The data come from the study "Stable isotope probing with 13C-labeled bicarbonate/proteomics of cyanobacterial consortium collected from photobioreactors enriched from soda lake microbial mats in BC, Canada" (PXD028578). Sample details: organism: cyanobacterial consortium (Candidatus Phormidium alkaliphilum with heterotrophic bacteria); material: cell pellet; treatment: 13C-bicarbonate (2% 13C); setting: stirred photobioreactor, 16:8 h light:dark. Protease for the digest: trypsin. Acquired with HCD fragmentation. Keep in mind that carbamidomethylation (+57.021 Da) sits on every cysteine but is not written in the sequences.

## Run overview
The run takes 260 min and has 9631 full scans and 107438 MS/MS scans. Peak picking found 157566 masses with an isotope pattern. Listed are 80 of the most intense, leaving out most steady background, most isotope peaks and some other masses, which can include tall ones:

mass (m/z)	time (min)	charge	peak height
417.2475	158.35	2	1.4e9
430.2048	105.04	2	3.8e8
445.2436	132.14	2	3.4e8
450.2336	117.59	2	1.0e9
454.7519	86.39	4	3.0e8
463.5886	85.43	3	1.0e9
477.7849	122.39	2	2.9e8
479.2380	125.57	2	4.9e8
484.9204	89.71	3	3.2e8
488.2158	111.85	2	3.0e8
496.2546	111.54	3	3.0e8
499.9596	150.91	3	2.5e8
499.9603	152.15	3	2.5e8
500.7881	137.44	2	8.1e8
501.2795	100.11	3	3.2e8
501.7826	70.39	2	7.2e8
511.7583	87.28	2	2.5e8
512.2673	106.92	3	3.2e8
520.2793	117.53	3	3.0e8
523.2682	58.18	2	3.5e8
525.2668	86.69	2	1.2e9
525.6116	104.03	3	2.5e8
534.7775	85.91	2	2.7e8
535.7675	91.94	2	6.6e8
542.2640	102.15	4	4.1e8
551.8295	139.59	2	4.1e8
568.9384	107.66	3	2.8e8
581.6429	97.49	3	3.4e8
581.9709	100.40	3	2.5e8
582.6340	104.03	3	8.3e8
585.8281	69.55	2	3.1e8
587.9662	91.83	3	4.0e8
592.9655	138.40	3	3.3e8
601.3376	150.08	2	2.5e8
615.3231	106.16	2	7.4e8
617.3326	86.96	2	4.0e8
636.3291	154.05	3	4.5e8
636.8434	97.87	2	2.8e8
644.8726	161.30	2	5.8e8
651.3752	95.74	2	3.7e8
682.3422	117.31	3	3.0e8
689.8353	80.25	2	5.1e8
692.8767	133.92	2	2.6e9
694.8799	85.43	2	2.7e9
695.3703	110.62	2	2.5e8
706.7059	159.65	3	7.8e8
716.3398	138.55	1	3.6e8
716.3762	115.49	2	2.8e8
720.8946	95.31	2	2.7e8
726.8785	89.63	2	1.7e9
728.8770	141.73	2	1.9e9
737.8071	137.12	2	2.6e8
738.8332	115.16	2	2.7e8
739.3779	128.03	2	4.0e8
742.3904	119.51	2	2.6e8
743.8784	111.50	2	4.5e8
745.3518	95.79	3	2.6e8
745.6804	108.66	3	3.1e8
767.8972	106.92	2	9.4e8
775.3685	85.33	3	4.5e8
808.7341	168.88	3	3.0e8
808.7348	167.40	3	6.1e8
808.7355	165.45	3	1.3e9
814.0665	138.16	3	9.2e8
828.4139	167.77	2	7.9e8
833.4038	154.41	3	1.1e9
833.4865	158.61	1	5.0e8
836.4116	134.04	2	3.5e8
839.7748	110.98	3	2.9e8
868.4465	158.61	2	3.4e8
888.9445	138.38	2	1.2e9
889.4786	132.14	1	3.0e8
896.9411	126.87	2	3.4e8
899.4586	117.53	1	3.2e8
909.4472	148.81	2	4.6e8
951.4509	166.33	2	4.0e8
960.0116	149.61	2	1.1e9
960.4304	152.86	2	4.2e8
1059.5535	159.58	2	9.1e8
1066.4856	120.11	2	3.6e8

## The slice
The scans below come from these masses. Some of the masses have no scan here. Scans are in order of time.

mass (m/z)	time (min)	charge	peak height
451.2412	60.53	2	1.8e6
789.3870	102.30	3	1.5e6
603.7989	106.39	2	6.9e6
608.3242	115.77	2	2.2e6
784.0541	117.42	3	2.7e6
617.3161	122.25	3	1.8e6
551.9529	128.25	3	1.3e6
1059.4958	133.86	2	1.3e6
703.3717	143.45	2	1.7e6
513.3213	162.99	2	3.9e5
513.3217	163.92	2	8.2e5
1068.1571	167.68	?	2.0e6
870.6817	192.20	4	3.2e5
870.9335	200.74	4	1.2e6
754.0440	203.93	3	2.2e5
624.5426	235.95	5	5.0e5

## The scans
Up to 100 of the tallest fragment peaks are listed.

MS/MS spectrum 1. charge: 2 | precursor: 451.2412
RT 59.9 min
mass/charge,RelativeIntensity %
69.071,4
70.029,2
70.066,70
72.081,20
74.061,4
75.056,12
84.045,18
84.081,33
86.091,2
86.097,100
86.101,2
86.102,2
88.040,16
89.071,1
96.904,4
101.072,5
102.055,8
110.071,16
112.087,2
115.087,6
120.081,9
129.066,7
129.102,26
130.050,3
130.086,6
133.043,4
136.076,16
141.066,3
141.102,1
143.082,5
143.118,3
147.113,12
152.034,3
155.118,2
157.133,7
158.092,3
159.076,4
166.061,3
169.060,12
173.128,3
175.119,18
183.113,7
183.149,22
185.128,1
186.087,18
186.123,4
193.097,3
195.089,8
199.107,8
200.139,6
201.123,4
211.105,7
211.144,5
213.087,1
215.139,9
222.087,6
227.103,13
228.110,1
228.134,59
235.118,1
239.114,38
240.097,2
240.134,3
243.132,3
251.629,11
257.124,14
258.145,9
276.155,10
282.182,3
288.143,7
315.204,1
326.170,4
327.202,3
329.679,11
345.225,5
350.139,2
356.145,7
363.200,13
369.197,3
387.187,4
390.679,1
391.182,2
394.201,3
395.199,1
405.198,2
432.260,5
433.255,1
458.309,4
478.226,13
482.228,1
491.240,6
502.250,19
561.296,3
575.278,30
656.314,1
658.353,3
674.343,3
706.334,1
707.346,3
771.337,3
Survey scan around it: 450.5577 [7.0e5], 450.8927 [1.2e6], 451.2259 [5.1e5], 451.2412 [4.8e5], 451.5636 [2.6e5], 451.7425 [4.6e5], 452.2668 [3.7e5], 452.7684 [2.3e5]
Candidate peptides:
1. LNVPDSTR	0.60
Fragment assignments:
70.066  imm(P)
72.081  imm(V)
74.061  imm(T)
86.097  imm(L/I)
88.040  imm(D)
112.087  imm(R-NH3)
158.092  y1-NH3
175.119  y1
200.139  a2
211.105  b2-NH3
228.134  b2
288.143  y5++
327.202  b3
363.200  y3
478.226  y4
575.278  y5
674.343  y6

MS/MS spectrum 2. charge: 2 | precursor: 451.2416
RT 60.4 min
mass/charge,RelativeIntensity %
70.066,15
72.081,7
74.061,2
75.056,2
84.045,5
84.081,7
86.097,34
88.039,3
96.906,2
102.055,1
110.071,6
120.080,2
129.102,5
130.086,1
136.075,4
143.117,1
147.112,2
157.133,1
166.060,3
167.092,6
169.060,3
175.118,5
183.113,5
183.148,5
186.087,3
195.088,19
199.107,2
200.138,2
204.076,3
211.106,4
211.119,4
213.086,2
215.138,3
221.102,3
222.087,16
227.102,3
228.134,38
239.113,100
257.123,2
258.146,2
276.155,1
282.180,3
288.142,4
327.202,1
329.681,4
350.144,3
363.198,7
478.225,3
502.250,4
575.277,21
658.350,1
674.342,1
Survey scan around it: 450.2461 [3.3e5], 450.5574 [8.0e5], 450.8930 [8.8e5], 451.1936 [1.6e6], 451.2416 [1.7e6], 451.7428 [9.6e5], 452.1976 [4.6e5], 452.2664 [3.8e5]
Candidate peptides:
1. LNVPDSTR	0.75
Fragment assignments:
70.066  imm(P)
72.081  imm(V)
74.061  imm(T)
86.097  imm(L/I)
88.039  imm(D)
175.118  y1
200.138  a2
211.106  b2-NH3
228.134  b2
288.142  y5++
327.202  b3
363.198  y3
478.225  y4
575.277  y5
674.342  y6

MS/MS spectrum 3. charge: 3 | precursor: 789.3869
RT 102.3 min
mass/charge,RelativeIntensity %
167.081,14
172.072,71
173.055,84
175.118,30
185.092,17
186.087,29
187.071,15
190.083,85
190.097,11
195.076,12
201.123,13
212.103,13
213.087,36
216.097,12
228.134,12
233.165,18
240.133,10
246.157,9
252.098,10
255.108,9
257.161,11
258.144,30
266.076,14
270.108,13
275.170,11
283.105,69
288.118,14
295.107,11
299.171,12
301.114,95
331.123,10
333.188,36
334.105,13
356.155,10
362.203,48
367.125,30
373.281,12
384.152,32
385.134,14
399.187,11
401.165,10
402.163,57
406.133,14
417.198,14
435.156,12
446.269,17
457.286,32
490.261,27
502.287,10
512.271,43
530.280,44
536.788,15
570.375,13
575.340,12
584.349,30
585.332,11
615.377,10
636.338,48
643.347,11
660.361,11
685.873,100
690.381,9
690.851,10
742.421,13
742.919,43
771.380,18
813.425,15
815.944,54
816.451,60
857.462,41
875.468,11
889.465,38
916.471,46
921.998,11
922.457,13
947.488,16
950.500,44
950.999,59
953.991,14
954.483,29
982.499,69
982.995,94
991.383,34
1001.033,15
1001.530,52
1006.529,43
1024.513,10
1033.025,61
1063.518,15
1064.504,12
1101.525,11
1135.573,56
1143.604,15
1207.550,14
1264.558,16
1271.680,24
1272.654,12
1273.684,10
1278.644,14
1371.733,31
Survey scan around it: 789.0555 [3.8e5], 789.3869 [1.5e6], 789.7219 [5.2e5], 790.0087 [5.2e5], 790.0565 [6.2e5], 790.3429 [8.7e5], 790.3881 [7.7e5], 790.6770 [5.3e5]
Candidate peptides:
1. DGQTGEM[Oxidation]FIVQARPETVQSQK selected as M+1	0.99
Fragment assignments:
173.055  b2
257.161  y2-H2O
258.144  y2-NH3
270.108  int TGE-H2O
275.170  y2
283.105  b3-H2O
288.118  int TGE
299.171  int VQA
301.114  b3
334.105  int GEM[Oxidation]
362.203  y3
384.152  b4-H2O
385.134  b4-NH3
402.163  b4
435.156  int TGEM[Oxidation]
490.261  y4
536.788  y9++
636.338  y11++
685.873  y12++
690.381  y6
742.421  y13++
742.919  y13++ M+1
815.944  y14++
816.451  y14++ M+1
857.462  y15-CH4SO++
889.465  y15++
916.471  y8
950.500  y17-CH4SO++
950.999  y17-CH4SO++ M+1
953.991  y16++
982.499  y17++
982.995  y17++ M+1
1024.513  y18-NH3++
1033.025  y18++
1101.525  b20-NH3++
1143.604  y10
1271.680  y11

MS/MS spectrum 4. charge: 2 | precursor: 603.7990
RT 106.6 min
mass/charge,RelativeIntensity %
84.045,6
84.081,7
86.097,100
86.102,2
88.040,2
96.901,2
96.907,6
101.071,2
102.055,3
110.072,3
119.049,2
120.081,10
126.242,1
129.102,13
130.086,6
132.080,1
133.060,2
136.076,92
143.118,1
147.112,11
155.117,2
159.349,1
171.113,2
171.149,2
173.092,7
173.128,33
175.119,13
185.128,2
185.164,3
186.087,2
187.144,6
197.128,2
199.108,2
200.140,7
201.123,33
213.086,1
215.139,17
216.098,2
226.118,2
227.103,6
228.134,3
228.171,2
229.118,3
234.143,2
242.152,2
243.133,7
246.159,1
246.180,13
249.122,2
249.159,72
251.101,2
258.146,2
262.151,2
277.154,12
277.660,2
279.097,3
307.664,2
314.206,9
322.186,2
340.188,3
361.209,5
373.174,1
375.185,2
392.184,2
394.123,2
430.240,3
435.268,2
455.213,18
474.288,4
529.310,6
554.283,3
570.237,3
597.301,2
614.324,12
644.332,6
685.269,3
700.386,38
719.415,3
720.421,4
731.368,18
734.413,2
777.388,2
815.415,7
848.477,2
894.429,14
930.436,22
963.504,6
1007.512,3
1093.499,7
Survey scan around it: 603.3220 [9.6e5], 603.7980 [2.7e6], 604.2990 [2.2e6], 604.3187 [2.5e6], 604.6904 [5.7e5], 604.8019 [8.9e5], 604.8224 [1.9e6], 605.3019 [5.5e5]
Candidate peptides:
1. LYDDPELDVK	0.99
Fragment assignments:
84.045  imm(E-H2O)
84.081  imm(K-NH3)
86.097  imm(L/I)
88.040  imm(D)
102.055  imm(E)
129.102  y1-H2O
130.086  y1-NH3
136.076  imm(Y)
147.112  y1
199.108  int PE-CO
201.123  int LD-CO
213.086  int DP
215.139  int EL-CO
227.103  int PE
228.171  y2-H2O
229.118  int LD
243.133  int EL
246.180  y2
249.159  a2
251.101  int YD-CO
277.154  b2
279.097  int YD
340.188  int PEL
361.209  y3
392.184  b3
394.123  int YDD
455.213  int DPEL
474.288  y4
554.283  int PELDV
700.386  y6
815.415  y7
930.436  y8
1093.499  y9

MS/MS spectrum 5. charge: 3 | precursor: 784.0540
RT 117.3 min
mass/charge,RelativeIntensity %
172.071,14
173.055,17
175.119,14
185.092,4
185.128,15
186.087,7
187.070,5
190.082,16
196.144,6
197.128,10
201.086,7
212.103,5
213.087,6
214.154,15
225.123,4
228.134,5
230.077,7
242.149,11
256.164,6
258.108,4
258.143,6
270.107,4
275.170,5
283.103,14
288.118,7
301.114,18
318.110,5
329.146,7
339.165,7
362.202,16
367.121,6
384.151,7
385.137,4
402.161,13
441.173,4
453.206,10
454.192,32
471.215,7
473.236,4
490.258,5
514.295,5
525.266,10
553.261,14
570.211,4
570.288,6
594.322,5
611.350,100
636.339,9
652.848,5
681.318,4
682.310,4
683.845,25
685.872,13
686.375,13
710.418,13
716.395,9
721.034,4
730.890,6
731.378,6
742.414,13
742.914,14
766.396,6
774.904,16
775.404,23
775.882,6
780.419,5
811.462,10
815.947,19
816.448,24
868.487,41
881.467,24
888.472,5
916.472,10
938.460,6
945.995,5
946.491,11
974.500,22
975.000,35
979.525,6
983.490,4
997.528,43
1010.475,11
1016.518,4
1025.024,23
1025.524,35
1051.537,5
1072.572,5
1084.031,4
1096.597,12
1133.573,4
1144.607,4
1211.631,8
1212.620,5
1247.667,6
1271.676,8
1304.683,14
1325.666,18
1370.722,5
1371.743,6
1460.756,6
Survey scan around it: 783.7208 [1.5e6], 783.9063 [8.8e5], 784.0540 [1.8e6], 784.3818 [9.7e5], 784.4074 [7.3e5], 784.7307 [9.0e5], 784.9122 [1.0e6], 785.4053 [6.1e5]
Candidate peptides:
1. DGQTGEMFIVQARPETVQSQK selected as M+1	0.99
Fragment assignments:
173.055  b2
258.143  y2-NH3
270.107  int TGE-H2O
275.170  y2
283.103  b3-H2O
288.118  int TGE
301.114  b3
318.110  int GEM
362.202  y3
384.151  b4-H2O
385.137  b4-NH3
402.161  b4
441.173  b5-H2O
473.236  y4-NH3
490.258  y4
570.211  b6-H2O
636.339  y11++
685.872  y12++
686.375  y12++ M+1
742.414  y13++
742.914  y13++ M+1
815.947  y14++
816.448  y14++ M+1
881.467  y15++
916.472  y8
945.995  y16++
946.491  y16++ M+1
974.500  y17++
975.000  y17++ M+1
1016.518  y18-NH3++
1025.024  y18++
1025.524  y18++ M+1
1072.572  y9
1271.676  y11

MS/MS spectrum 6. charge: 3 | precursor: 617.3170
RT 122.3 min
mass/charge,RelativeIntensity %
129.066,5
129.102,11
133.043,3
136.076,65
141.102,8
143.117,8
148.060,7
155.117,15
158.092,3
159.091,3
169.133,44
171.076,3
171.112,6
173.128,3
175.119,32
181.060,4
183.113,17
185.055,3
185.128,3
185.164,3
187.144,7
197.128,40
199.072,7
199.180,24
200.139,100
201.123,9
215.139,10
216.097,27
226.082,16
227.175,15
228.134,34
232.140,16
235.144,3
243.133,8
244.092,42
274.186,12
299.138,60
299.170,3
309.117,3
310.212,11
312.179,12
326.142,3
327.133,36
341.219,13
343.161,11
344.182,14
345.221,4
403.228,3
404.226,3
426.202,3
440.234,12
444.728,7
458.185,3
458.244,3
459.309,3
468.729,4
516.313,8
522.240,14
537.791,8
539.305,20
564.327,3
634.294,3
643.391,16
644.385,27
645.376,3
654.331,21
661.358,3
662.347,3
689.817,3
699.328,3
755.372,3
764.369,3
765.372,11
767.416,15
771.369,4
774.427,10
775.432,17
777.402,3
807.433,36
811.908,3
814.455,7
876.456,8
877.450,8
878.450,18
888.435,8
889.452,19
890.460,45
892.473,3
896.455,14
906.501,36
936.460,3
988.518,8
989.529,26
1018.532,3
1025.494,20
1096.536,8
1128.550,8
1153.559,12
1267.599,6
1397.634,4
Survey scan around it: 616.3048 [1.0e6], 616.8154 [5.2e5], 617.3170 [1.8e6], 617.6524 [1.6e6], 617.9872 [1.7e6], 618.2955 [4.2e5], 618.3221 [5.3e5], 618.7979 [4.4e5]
Candidate peptides: unknown

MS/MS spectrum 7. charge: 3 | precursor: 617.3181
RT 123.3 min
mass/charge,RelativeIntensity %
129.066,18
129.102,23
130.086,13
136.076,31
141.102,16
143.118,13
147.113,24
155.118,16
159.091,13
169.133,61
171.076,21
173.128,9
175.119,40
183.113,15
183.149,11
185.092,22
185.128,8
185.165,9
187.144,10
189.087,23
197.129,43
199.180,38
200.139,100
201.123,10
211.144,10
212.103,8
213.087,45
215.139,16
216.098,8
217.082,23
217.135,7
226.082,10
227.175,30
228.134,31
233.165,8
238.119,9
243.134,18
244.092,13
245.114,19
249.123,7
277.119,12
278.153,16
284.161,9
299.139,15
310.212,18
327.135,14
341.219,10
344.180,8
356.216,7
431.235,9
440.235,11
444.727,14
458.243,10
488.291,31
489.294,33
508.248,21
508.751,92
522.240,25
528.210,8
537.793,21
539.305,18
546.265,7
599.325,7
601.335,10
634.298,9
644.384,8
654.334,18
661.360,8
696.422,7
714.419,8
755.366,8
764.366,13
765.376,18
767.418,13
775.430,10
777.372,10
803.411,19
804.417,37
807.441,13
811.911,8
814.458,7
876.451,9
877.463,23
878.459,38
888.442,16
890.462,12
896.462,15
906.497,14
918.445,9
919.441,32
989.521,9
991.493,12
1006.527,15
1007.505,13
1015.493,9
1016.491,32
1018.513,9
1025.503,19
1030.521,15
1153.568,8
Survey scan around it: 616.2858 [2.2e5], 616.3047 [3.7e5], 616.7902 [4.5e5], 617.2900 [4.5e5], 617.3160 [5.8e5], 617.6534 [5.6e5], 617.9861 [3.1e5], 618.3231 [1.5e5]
Candidate peptides: no confident match

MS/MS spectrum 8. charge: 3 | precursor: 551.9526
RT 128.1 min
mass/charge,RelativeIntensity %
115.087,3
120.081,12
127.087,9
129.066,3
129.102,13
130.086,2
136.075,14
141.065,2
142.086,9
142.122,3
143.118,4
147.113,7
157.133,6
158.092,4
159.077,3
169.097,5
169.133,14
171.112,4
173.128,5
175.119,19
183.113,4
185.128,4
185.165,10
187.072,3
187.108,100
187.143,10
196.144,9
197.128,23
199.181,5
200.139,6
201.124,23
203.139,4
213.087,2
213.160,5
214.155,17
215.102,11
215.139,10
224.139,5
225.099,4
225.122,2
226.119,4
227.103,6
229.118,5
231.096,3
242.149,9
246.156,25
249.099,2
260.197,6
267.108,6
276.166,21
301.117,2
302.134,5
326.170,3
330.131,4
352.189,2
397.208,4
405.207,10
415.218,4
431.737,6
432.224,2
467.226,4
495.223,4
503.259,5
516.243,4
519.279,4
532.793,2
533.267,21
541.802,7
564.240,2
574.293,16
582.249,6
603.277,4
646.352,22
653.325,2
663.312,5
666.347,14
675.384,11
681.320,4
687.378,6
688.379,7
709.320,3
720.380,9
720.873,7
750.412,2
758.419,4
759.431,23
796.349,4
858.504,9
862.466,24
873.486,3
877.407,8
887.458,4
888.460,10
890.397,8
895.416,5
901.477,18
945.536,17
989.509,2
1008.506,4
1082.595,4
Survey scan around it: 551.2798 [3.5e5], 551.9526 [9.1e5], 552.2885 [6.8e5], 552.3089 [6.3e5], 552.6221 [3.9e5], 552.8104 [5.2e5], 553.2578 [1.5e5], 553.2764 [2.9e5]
Candidate peptides:
1. DVDLEHSVILQETR	0.99
Fragment assignments:
158.092  y1-NH3
175.119  y1
187.108  a2
215.102  b2
276.166  y2
302.134  a3
330.131  b3
405.207  y3
467.226  int LEHS
495.223  int DLEH
516.243  y4-NH3
532.793  y9-H2O++
533.267  y4
541.802  y9++
646.352  y5
681.320  a6
709.320  b6
720.380  y12++
759.431  y6
796.349  b7
858.504  y7
877.407  b8-H2O
895.416  b8
945.536  y8
1008.506  b9
1082.595  y9

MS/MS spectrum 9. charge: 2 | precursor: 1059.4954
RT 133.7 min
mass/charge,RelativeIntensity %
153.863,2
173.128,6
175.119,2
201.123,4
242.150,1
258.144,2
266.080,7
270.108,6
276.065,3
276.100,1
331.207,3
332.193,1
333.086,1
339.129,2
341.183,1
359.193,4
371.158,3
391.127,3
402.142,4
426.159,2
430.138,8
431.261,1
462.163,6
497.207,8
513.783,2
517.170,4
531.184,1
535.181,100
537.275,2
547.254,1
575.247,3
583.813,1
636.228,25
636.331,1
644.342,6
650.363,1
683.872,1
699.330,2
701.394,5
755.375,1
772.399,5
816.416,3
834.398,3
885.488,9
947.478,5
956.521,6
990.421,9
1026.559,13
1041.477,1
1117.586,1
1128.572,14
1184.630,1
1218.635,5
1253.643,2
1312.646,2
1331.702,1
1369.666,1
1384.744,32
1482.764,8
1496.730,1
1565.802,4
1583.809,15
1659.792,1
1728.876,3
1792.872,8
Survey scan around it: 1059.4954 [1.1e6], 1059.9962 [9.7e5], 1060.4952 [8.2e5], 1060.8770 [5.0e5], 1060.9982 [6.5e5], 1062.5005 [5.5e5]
Candidate peptides:
1. MKEAALQIAGDPSGITPGDCS	0.99
Fragment assignments:
242.150  int LQ
258.144  int KE
266.080  y2
270.108  int GDP
276.065  int DC
333.086  int GDC
359.193  int SGIT
371.158  int TPGD
430.138  int PGDC
517.170  y5-H2O
535.181  y5
636.228  y6
644.342  b6
755.375  b7-NH3
772.399  b7
885.488  b8
956.521  b9
990.421  y10
1128.572  b11
1312.646  b13
1369.666  b14
1482.764  b15
1565.802  b16-H2O
1583.809  b16

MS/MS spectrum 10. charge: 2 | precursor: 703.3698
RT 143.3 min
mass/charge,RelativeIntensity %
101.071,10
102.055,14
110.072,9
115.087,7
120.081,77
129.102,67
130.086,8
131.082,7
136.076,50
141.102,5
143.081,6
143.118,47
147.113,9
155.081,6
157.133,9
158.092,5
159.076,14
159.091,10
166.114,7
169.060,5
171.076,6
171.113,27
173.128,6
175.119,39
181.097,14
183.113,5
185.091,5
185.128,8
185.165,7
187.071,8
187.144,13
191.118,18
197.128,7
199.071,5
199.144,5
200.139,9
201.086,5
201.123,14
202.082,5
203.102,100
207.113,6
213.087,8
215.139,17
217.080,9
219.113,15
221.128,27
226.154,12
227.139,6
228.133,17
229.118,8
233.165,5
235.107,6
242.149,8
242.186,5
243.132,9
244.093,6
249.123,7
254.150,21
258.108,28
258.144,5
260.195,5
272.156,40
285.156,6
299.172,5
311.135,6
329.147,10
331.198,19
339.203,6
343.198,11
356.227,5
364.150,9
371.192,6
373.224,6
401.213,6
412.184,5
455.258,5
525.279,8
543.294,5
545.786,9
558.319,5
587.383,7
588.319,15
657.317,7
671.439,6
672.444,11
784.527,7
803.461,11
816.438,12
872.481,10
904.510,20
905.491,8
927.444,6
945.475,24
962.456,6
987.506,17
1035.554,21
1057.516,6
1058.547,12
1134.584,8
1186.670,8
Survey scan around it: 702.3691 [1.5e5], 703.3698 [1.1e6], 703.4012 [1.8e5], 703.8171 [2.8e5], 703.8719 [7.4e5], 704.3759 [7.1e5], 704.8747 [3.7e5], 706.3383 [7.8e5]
Candidate peptides:
1. GLTFDSGGLNLKPS	0.99
Fragment assignments:
120.081  imm(F)
143.118  a2
171.113  b2
185.091  y2-H2O
202.082  int SGG
203.102  y2
228.133  int GGL
254.150  b3-H2O
272.156  b3
285.156  int GLN
331.198  y3
356.227  int NLK
364.150  int TFD
401.213  b4-H2O
558.319  y5
872.481  y9
962.456  b10
987.506  y10
1057.516  b11-H2O
1134.584  y11

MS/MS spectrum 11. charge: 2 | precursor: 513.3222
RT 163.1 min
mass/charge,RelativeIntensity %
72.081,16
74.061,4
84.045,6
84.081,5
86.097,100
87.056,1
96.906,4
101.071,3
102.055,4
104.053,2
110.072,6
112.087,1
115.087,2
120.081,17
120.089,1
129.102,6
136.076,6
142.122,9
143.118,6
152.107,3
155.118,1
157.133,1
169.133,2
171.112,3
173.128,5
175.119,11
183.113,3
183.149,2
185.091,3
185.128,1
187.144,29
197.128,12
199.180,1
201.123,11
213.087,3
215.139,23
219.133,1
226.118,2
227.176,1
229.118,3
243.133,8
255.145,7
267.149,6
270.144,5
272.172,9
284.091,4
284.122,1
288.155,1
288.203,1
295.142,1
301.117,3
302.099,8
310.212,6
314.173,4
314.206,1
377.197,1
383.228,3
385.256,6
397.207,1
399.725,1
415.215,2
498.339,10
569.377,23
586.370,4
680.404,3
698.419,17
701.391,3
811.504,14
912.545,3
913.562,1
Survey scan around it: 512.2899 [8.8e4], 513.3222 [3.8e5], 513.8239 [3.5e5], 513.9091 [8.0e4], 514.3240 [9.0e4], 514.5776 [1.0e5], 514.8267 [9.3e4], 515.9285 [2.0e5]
Candidate peptides:
1. ITLEALLPR	0.99
Fragment assignments:
74.061  imm(T)
84.045  imm(E-H2O)
86.097  imm(L/I)
102.055  imm(E)
112.087  imm(R-NH3)
157.133  int AL-CO
175.119  y1
185.128  int AL
187.144  a2
197.128  b2-H2O
199.180  int LL-CO
215.139  b2
227.176  int LL
243.133  int LE
255.145  y2-NH3
272.172  y2
310.212  b3-H2O
314.173  int LEA
385.256  y3
415.215  int TLEA
498.339  y4
569.377  y5
680.404  y6-H2O
698.419  y6
811.504  y7
912.545  y8

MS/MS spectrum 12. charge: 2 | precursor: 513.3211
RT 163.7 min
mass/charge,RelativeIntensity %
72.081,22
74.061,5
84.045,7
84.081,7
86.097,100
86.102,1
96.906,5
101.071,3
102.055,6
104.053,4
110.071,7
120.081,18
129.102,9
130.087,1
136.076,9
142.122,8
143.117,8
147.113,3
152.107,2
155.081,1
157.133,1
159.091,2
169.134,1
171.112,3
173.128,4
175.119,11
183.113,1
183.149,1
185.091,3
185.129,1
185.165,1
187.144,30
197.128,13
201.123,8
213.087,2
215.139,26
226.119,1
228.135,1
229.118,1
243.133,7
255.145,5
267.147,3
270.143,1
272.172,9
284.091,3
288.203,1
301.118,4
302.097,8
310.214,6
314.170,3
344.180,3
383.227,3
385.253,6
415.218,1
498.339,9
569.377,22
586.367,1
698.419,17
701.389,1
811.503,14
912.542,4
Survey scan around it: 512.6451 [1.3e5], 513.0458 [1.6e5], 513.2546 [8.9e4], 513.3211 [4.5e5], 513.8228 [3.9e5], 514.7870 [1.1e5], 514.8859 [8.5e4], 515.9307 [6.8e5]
Same precursor as scan 11. Shared peaks include scan 11's y1, y2, y3, y4, y5, y6, y7 and y8.
Candidate peptides:
1. ITLEALLPR	0.99
Fragment assignments:
74.061  imm(T)
84.045  imm(E-H2O)
86.097  imm(L/I)
102.055  imm(E)
157.133  int AL-CO
175.119  y1
185.129  int AL
187.144  a2
197.128  b2-H2O
215.139  b2
243.133  int LE
255.145  y2-NH3
272.172  y2
310.214  b3-H2O
314.170  int LEA
344.180  int TLE
385.253  y3
415.218  int TLEA
498.339  y4
569.377  y5
698.419  y6
811.503  y7
912.542  y8

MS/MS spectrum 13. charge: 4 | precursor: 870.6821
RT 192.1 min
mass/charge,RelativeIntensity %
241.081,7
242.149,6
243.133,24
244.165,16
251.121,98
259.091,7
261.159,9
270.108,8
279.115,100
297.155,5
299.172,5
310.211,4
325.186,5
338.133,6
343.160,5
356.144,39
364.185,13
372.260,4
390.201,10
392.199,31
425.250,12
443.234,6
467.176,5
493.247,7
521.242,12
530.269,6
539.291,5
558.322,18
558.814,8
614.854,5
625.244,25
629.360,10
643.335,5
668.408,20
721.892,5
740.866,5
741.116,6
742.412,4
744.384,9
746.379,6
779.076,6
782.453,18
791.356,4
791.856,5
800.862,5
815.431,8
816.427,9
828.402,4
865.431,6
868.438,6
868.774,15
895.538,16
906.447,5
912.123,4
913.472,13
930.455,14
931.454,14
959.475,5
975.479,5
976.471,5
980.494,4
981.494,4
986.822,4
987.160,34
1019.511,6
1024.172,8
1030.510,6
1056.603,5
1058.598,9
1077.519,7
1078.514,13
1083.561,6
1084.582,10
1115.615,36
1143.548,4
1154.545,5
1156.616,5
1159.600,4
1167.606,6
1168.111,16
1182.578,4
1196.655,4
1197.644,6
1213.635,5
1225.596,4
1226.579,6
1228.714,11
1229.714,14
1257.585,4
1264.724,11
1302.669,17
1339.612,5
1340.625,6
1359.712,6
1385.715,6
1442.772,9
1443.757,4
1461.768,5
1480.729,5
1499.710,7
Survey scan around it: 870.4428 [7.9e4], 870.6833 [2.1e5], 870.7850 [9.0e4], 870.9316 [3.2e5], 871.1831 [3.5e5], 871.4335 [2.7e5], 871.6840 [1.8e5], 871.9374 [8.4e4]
Candidate peptides:
1. MFIEPEEPGDPFKVSDAETMLGYINPQAKPK selected as M+1	0.99
Fragment assignments:
241.081  int EE-H2O
243.133  int IE
244.165  y2
251.121  a2
259.091  int EE
261.159  int FI
270.108  int PGD
279.115  b2
297.155  int PQA
325.186  int INP
338.133  int EPE-H2O
356.144  int EPE
372.260  y3
390.201  int FIE
392.199  b3
425.250  int PQAK
493.247  a4
521.242  b4
614.854  y11++
625.244  int PEEPGD
668.408  y6
721.892  y13-H2O++
782.453  y7
868.438  y24+++
868.774  y24+++ M+1
895.538  y8
981.494  y18++
986.822  y27+++
987.160  y27+++ M+1
1058.598  y9
1115.615  y10
1167.606  y21++
1168.111  y21++ M+1
1228.714  y11
1229.714  y11 M+1
1340.625  b24-NH3++
1442.772  y13-H2O
1443.757  y13-NH3

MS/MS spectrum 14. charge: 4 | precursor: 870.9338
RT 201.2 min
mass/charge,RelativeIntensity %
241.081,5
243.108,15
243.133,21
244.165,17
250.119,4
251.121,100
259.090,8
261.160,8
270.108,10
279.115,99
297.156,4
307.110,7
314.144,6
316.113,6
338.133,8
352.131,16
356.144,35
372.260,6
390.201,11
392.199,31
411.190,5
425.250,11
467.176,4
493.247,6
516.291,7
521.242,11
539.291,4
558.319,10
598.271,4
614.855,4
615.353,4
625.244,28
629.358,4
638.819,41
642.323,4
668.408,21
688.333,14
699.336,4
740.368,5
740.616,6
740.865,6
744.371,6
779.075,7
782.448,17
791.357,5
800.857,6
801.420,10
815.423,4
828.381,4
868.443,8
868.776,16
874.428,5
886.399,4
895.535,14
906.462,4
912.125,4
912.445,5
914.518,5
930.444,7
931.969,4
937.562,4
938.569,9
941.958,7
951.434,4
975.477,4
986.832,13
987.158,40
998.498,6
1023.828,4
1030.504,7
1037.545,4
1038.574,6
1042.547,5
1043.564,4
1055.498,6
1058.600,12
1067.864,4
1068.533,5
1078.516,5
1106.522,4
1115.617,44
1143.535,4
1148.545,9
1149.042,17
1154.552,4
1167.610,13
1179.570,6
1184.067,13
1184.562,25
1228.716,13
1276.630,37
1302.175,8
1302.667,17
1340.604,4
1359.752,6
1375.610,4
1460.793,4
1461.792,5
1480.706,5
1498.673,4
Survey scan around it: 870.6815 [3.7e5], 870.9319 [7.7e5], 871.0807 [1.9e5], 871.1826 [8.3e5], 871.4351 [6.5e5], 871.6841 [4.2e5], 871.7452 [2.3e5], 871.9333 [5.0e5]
Candidate peptides:
1. MFIEPEEPGDPFKVSDAETMLGYINPQAKPK selected as M+2	0.99
Fragment assignments:
241.081  int EE-H2O
243.133  int IE
244.165  y2
251.121  a2
259.090  int EE
261.160  int FI
270.108  int PGD
279.115  b2
297.156  int PQA
316.113  int DAE
338.133  int EPE-H2O
356.144  int EPE
372.260  y3
390.201  int FIE
392.199  b3
425.250  int PQAK
493.247  a4
521.242  b4
558.319  y10++
614.855  y11++
615.353  y11++ M+1
625.244  int PEEPGD
642.323  int PGDPFK
668.408  y6
782.448  y7
868.443  y24+++
868.776  y24+++ M+1
895.535  y8
931.969  y17++
1058.600  y9
1115.617  y10
1167.610  y21++
1340.604  b24-NH3++
1359.752  y12
1460.793  y13
1461.792  y13 M+1

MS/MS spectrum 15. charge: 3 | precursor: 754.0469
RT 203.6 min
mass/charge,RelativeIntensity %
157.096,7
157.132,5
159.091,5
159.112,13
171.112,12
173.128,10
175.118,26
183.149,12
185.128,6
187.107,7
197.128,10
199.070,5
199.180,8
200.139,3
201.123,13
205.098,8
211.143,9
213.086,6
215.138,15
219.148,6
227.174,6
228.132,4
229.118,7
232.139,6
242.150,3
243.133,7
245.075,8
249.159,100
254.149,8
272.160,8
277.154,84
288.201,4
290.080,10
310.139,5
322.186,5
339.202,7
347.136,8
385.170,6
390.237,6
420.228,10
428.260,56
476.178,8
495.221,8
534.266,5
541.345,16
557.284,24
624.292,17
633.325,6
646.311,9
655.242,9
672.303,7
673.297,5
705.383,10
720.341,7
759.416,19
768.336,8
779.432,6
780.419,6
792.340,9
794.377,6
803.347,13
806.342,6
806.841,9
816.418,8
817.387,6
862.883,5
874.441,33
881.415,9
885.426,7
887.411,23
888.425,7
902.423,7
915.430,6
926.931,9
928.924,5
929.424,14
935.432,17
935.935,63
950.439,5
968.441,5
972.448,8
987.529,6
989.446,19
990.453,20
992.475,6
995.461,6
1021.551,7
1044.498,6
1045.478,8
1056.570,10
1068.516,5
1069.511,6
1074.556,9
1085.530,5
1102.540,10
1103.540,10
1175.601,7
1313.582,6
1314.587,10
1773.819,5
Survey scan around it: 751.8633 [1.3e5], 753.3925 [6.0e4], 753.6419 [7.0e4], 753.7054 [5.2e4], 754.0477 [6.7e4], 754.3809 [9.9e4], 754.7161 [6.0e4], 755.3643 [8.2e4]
Candidate peptides:
1. IYLPPDAN[Deamidated]CLLSVMDHCLK	0.75
2. IYLPPDANCLLSVMDHCLK selected as M+1	0.15
Fragment assignments, taking the likeliest candidate:
249.159  a2
277.154  b2
310.139  int PPD
390.237  b3
420.228  y3
495.221  y8++
557.284  y4
624.292  y16+++
672.303  y5
803.347  y6
885.426  b8
887.411  y15++
902.423  y7
926.931  y16-H2O++
935.935  y16++
989.446  y8
990.453  y8 M+1
992.475  y17++
1045.478  b9
1085.530  y9-NH3
1102.540  y9
1103.540  y9 M+1
1773.819  y15

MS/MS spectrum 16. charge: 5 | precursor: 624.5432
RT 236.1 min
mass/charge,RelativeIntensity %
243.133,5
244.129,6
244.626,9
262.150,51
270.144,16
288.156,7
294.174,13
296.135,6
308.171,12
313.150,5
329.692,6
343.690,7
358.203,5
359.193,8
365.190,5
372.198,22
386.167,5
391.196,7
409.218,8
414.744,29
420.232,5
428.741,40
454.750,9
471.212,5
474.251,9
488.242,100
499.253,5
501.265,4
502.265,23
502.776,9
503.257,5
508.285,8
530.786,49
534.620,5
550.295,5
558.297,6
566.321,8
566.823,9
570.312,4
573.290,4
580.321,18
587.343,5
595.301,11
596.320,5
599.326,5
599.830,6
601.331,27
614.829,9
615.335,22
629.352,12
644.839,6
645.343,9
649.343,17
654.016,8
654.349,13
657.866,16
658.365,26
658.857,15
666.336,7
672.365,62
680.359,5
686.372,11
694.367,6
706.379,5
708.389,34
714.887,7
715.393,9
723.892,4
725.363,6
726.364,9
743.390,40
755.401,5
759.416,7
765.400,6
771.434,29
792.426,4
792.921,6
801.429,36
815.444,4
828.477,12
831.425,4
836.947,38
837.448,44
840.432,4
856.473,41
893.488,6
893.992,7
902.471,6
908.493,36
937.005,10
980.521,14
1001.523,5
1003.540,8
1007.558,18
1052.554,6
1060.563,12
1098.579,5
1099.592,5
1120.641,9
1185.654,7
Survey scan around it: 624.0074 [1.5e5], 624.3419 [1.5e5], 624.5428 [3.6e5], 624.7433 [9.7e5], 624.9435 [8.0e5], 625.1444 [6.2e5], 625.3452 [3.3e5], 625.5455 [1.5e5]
Candidate peptides:
1. LNHHLAGLFGVSSLAWTGHLVHVAIPESR	0.90
Fragment assignments:
244.129  int GVS
244.626  y4++
262.150  y2
270.144  int SSL-H2O
288.156  int SSL
296.135  int TGH
308.171  b5++
343.690  b6++
359.193  int SSLA
365.190  b3
372.198  b7++
391.196  y3
409.218  int TGHL
420.232  b8-NH3++
428.741  b8++
454.750  y8++
488.242  y4
530.786  b10++
534.620  y14+++
558.297  y15+++
580.321  b11++
587.343  a5
601.331  y5
614.829  b12-H2O++
615.335  b5
629.352  y11++
654.016  y18+++
654.349  y6-H2O
657.866  y12++
658.365  y12++ M+1
672.365  y6
686.372  b6
708.389  y13++
714.887  b14-H2O++
715.393  a7
723.892  b14++
726.364  b7-NH3
743.390  b7
759.416  b15++
771.434  y7
792.426  y14-H2O++
792.921  y14-NH3++
801.429  y14++
828.477  a8
836.947  y15++
837.448  y15++ M+1
856.473  b8
893.488  y16++
893.992  y16++ M+1
908.493  y8
937.005  y17++
980.521  y18++
1003.540  b9
1007.558  y9
1060.563  b10
1120.641  y10

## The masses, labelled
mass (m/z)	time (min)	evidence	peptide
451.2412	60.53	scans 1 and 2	LNVPDSTR (uncertain)
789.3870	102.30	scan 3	DGQTGEM[Oxidation]FIVQARPETVQSQK selected as M+1
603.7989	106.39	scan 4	LYDDPELDVK
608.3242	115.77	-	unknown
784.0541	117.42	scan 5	DGQTGEMFIVQARPETVQSQK selected as M+1
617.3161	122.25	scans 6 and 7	unknown
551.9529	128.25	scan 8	DVDLEHSVILQETR
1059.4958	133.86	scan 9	MKEAALQIAGDPSGITPGDCS
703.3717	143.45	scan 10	GLTFDSGGLNLKPS
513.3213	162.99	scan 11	ITLEALLPR
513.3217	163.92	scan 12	ITLEALLPR
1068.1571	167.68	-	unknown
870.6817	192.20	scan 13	MFIEPEEPGDPFKVSDAETMLGYINPQAKPK selected as M+1
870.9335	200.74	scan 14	MFIEPEEPGDPFKVSDAETMLGYINPQAKPK selected as M+2
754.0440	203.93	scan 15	IYLPPDAN[Deamidated]CLLSVMDHCLK (uncertain)
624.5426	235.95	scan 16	LNHHLAGLFGVSSLAWTGHLVHVAIPESR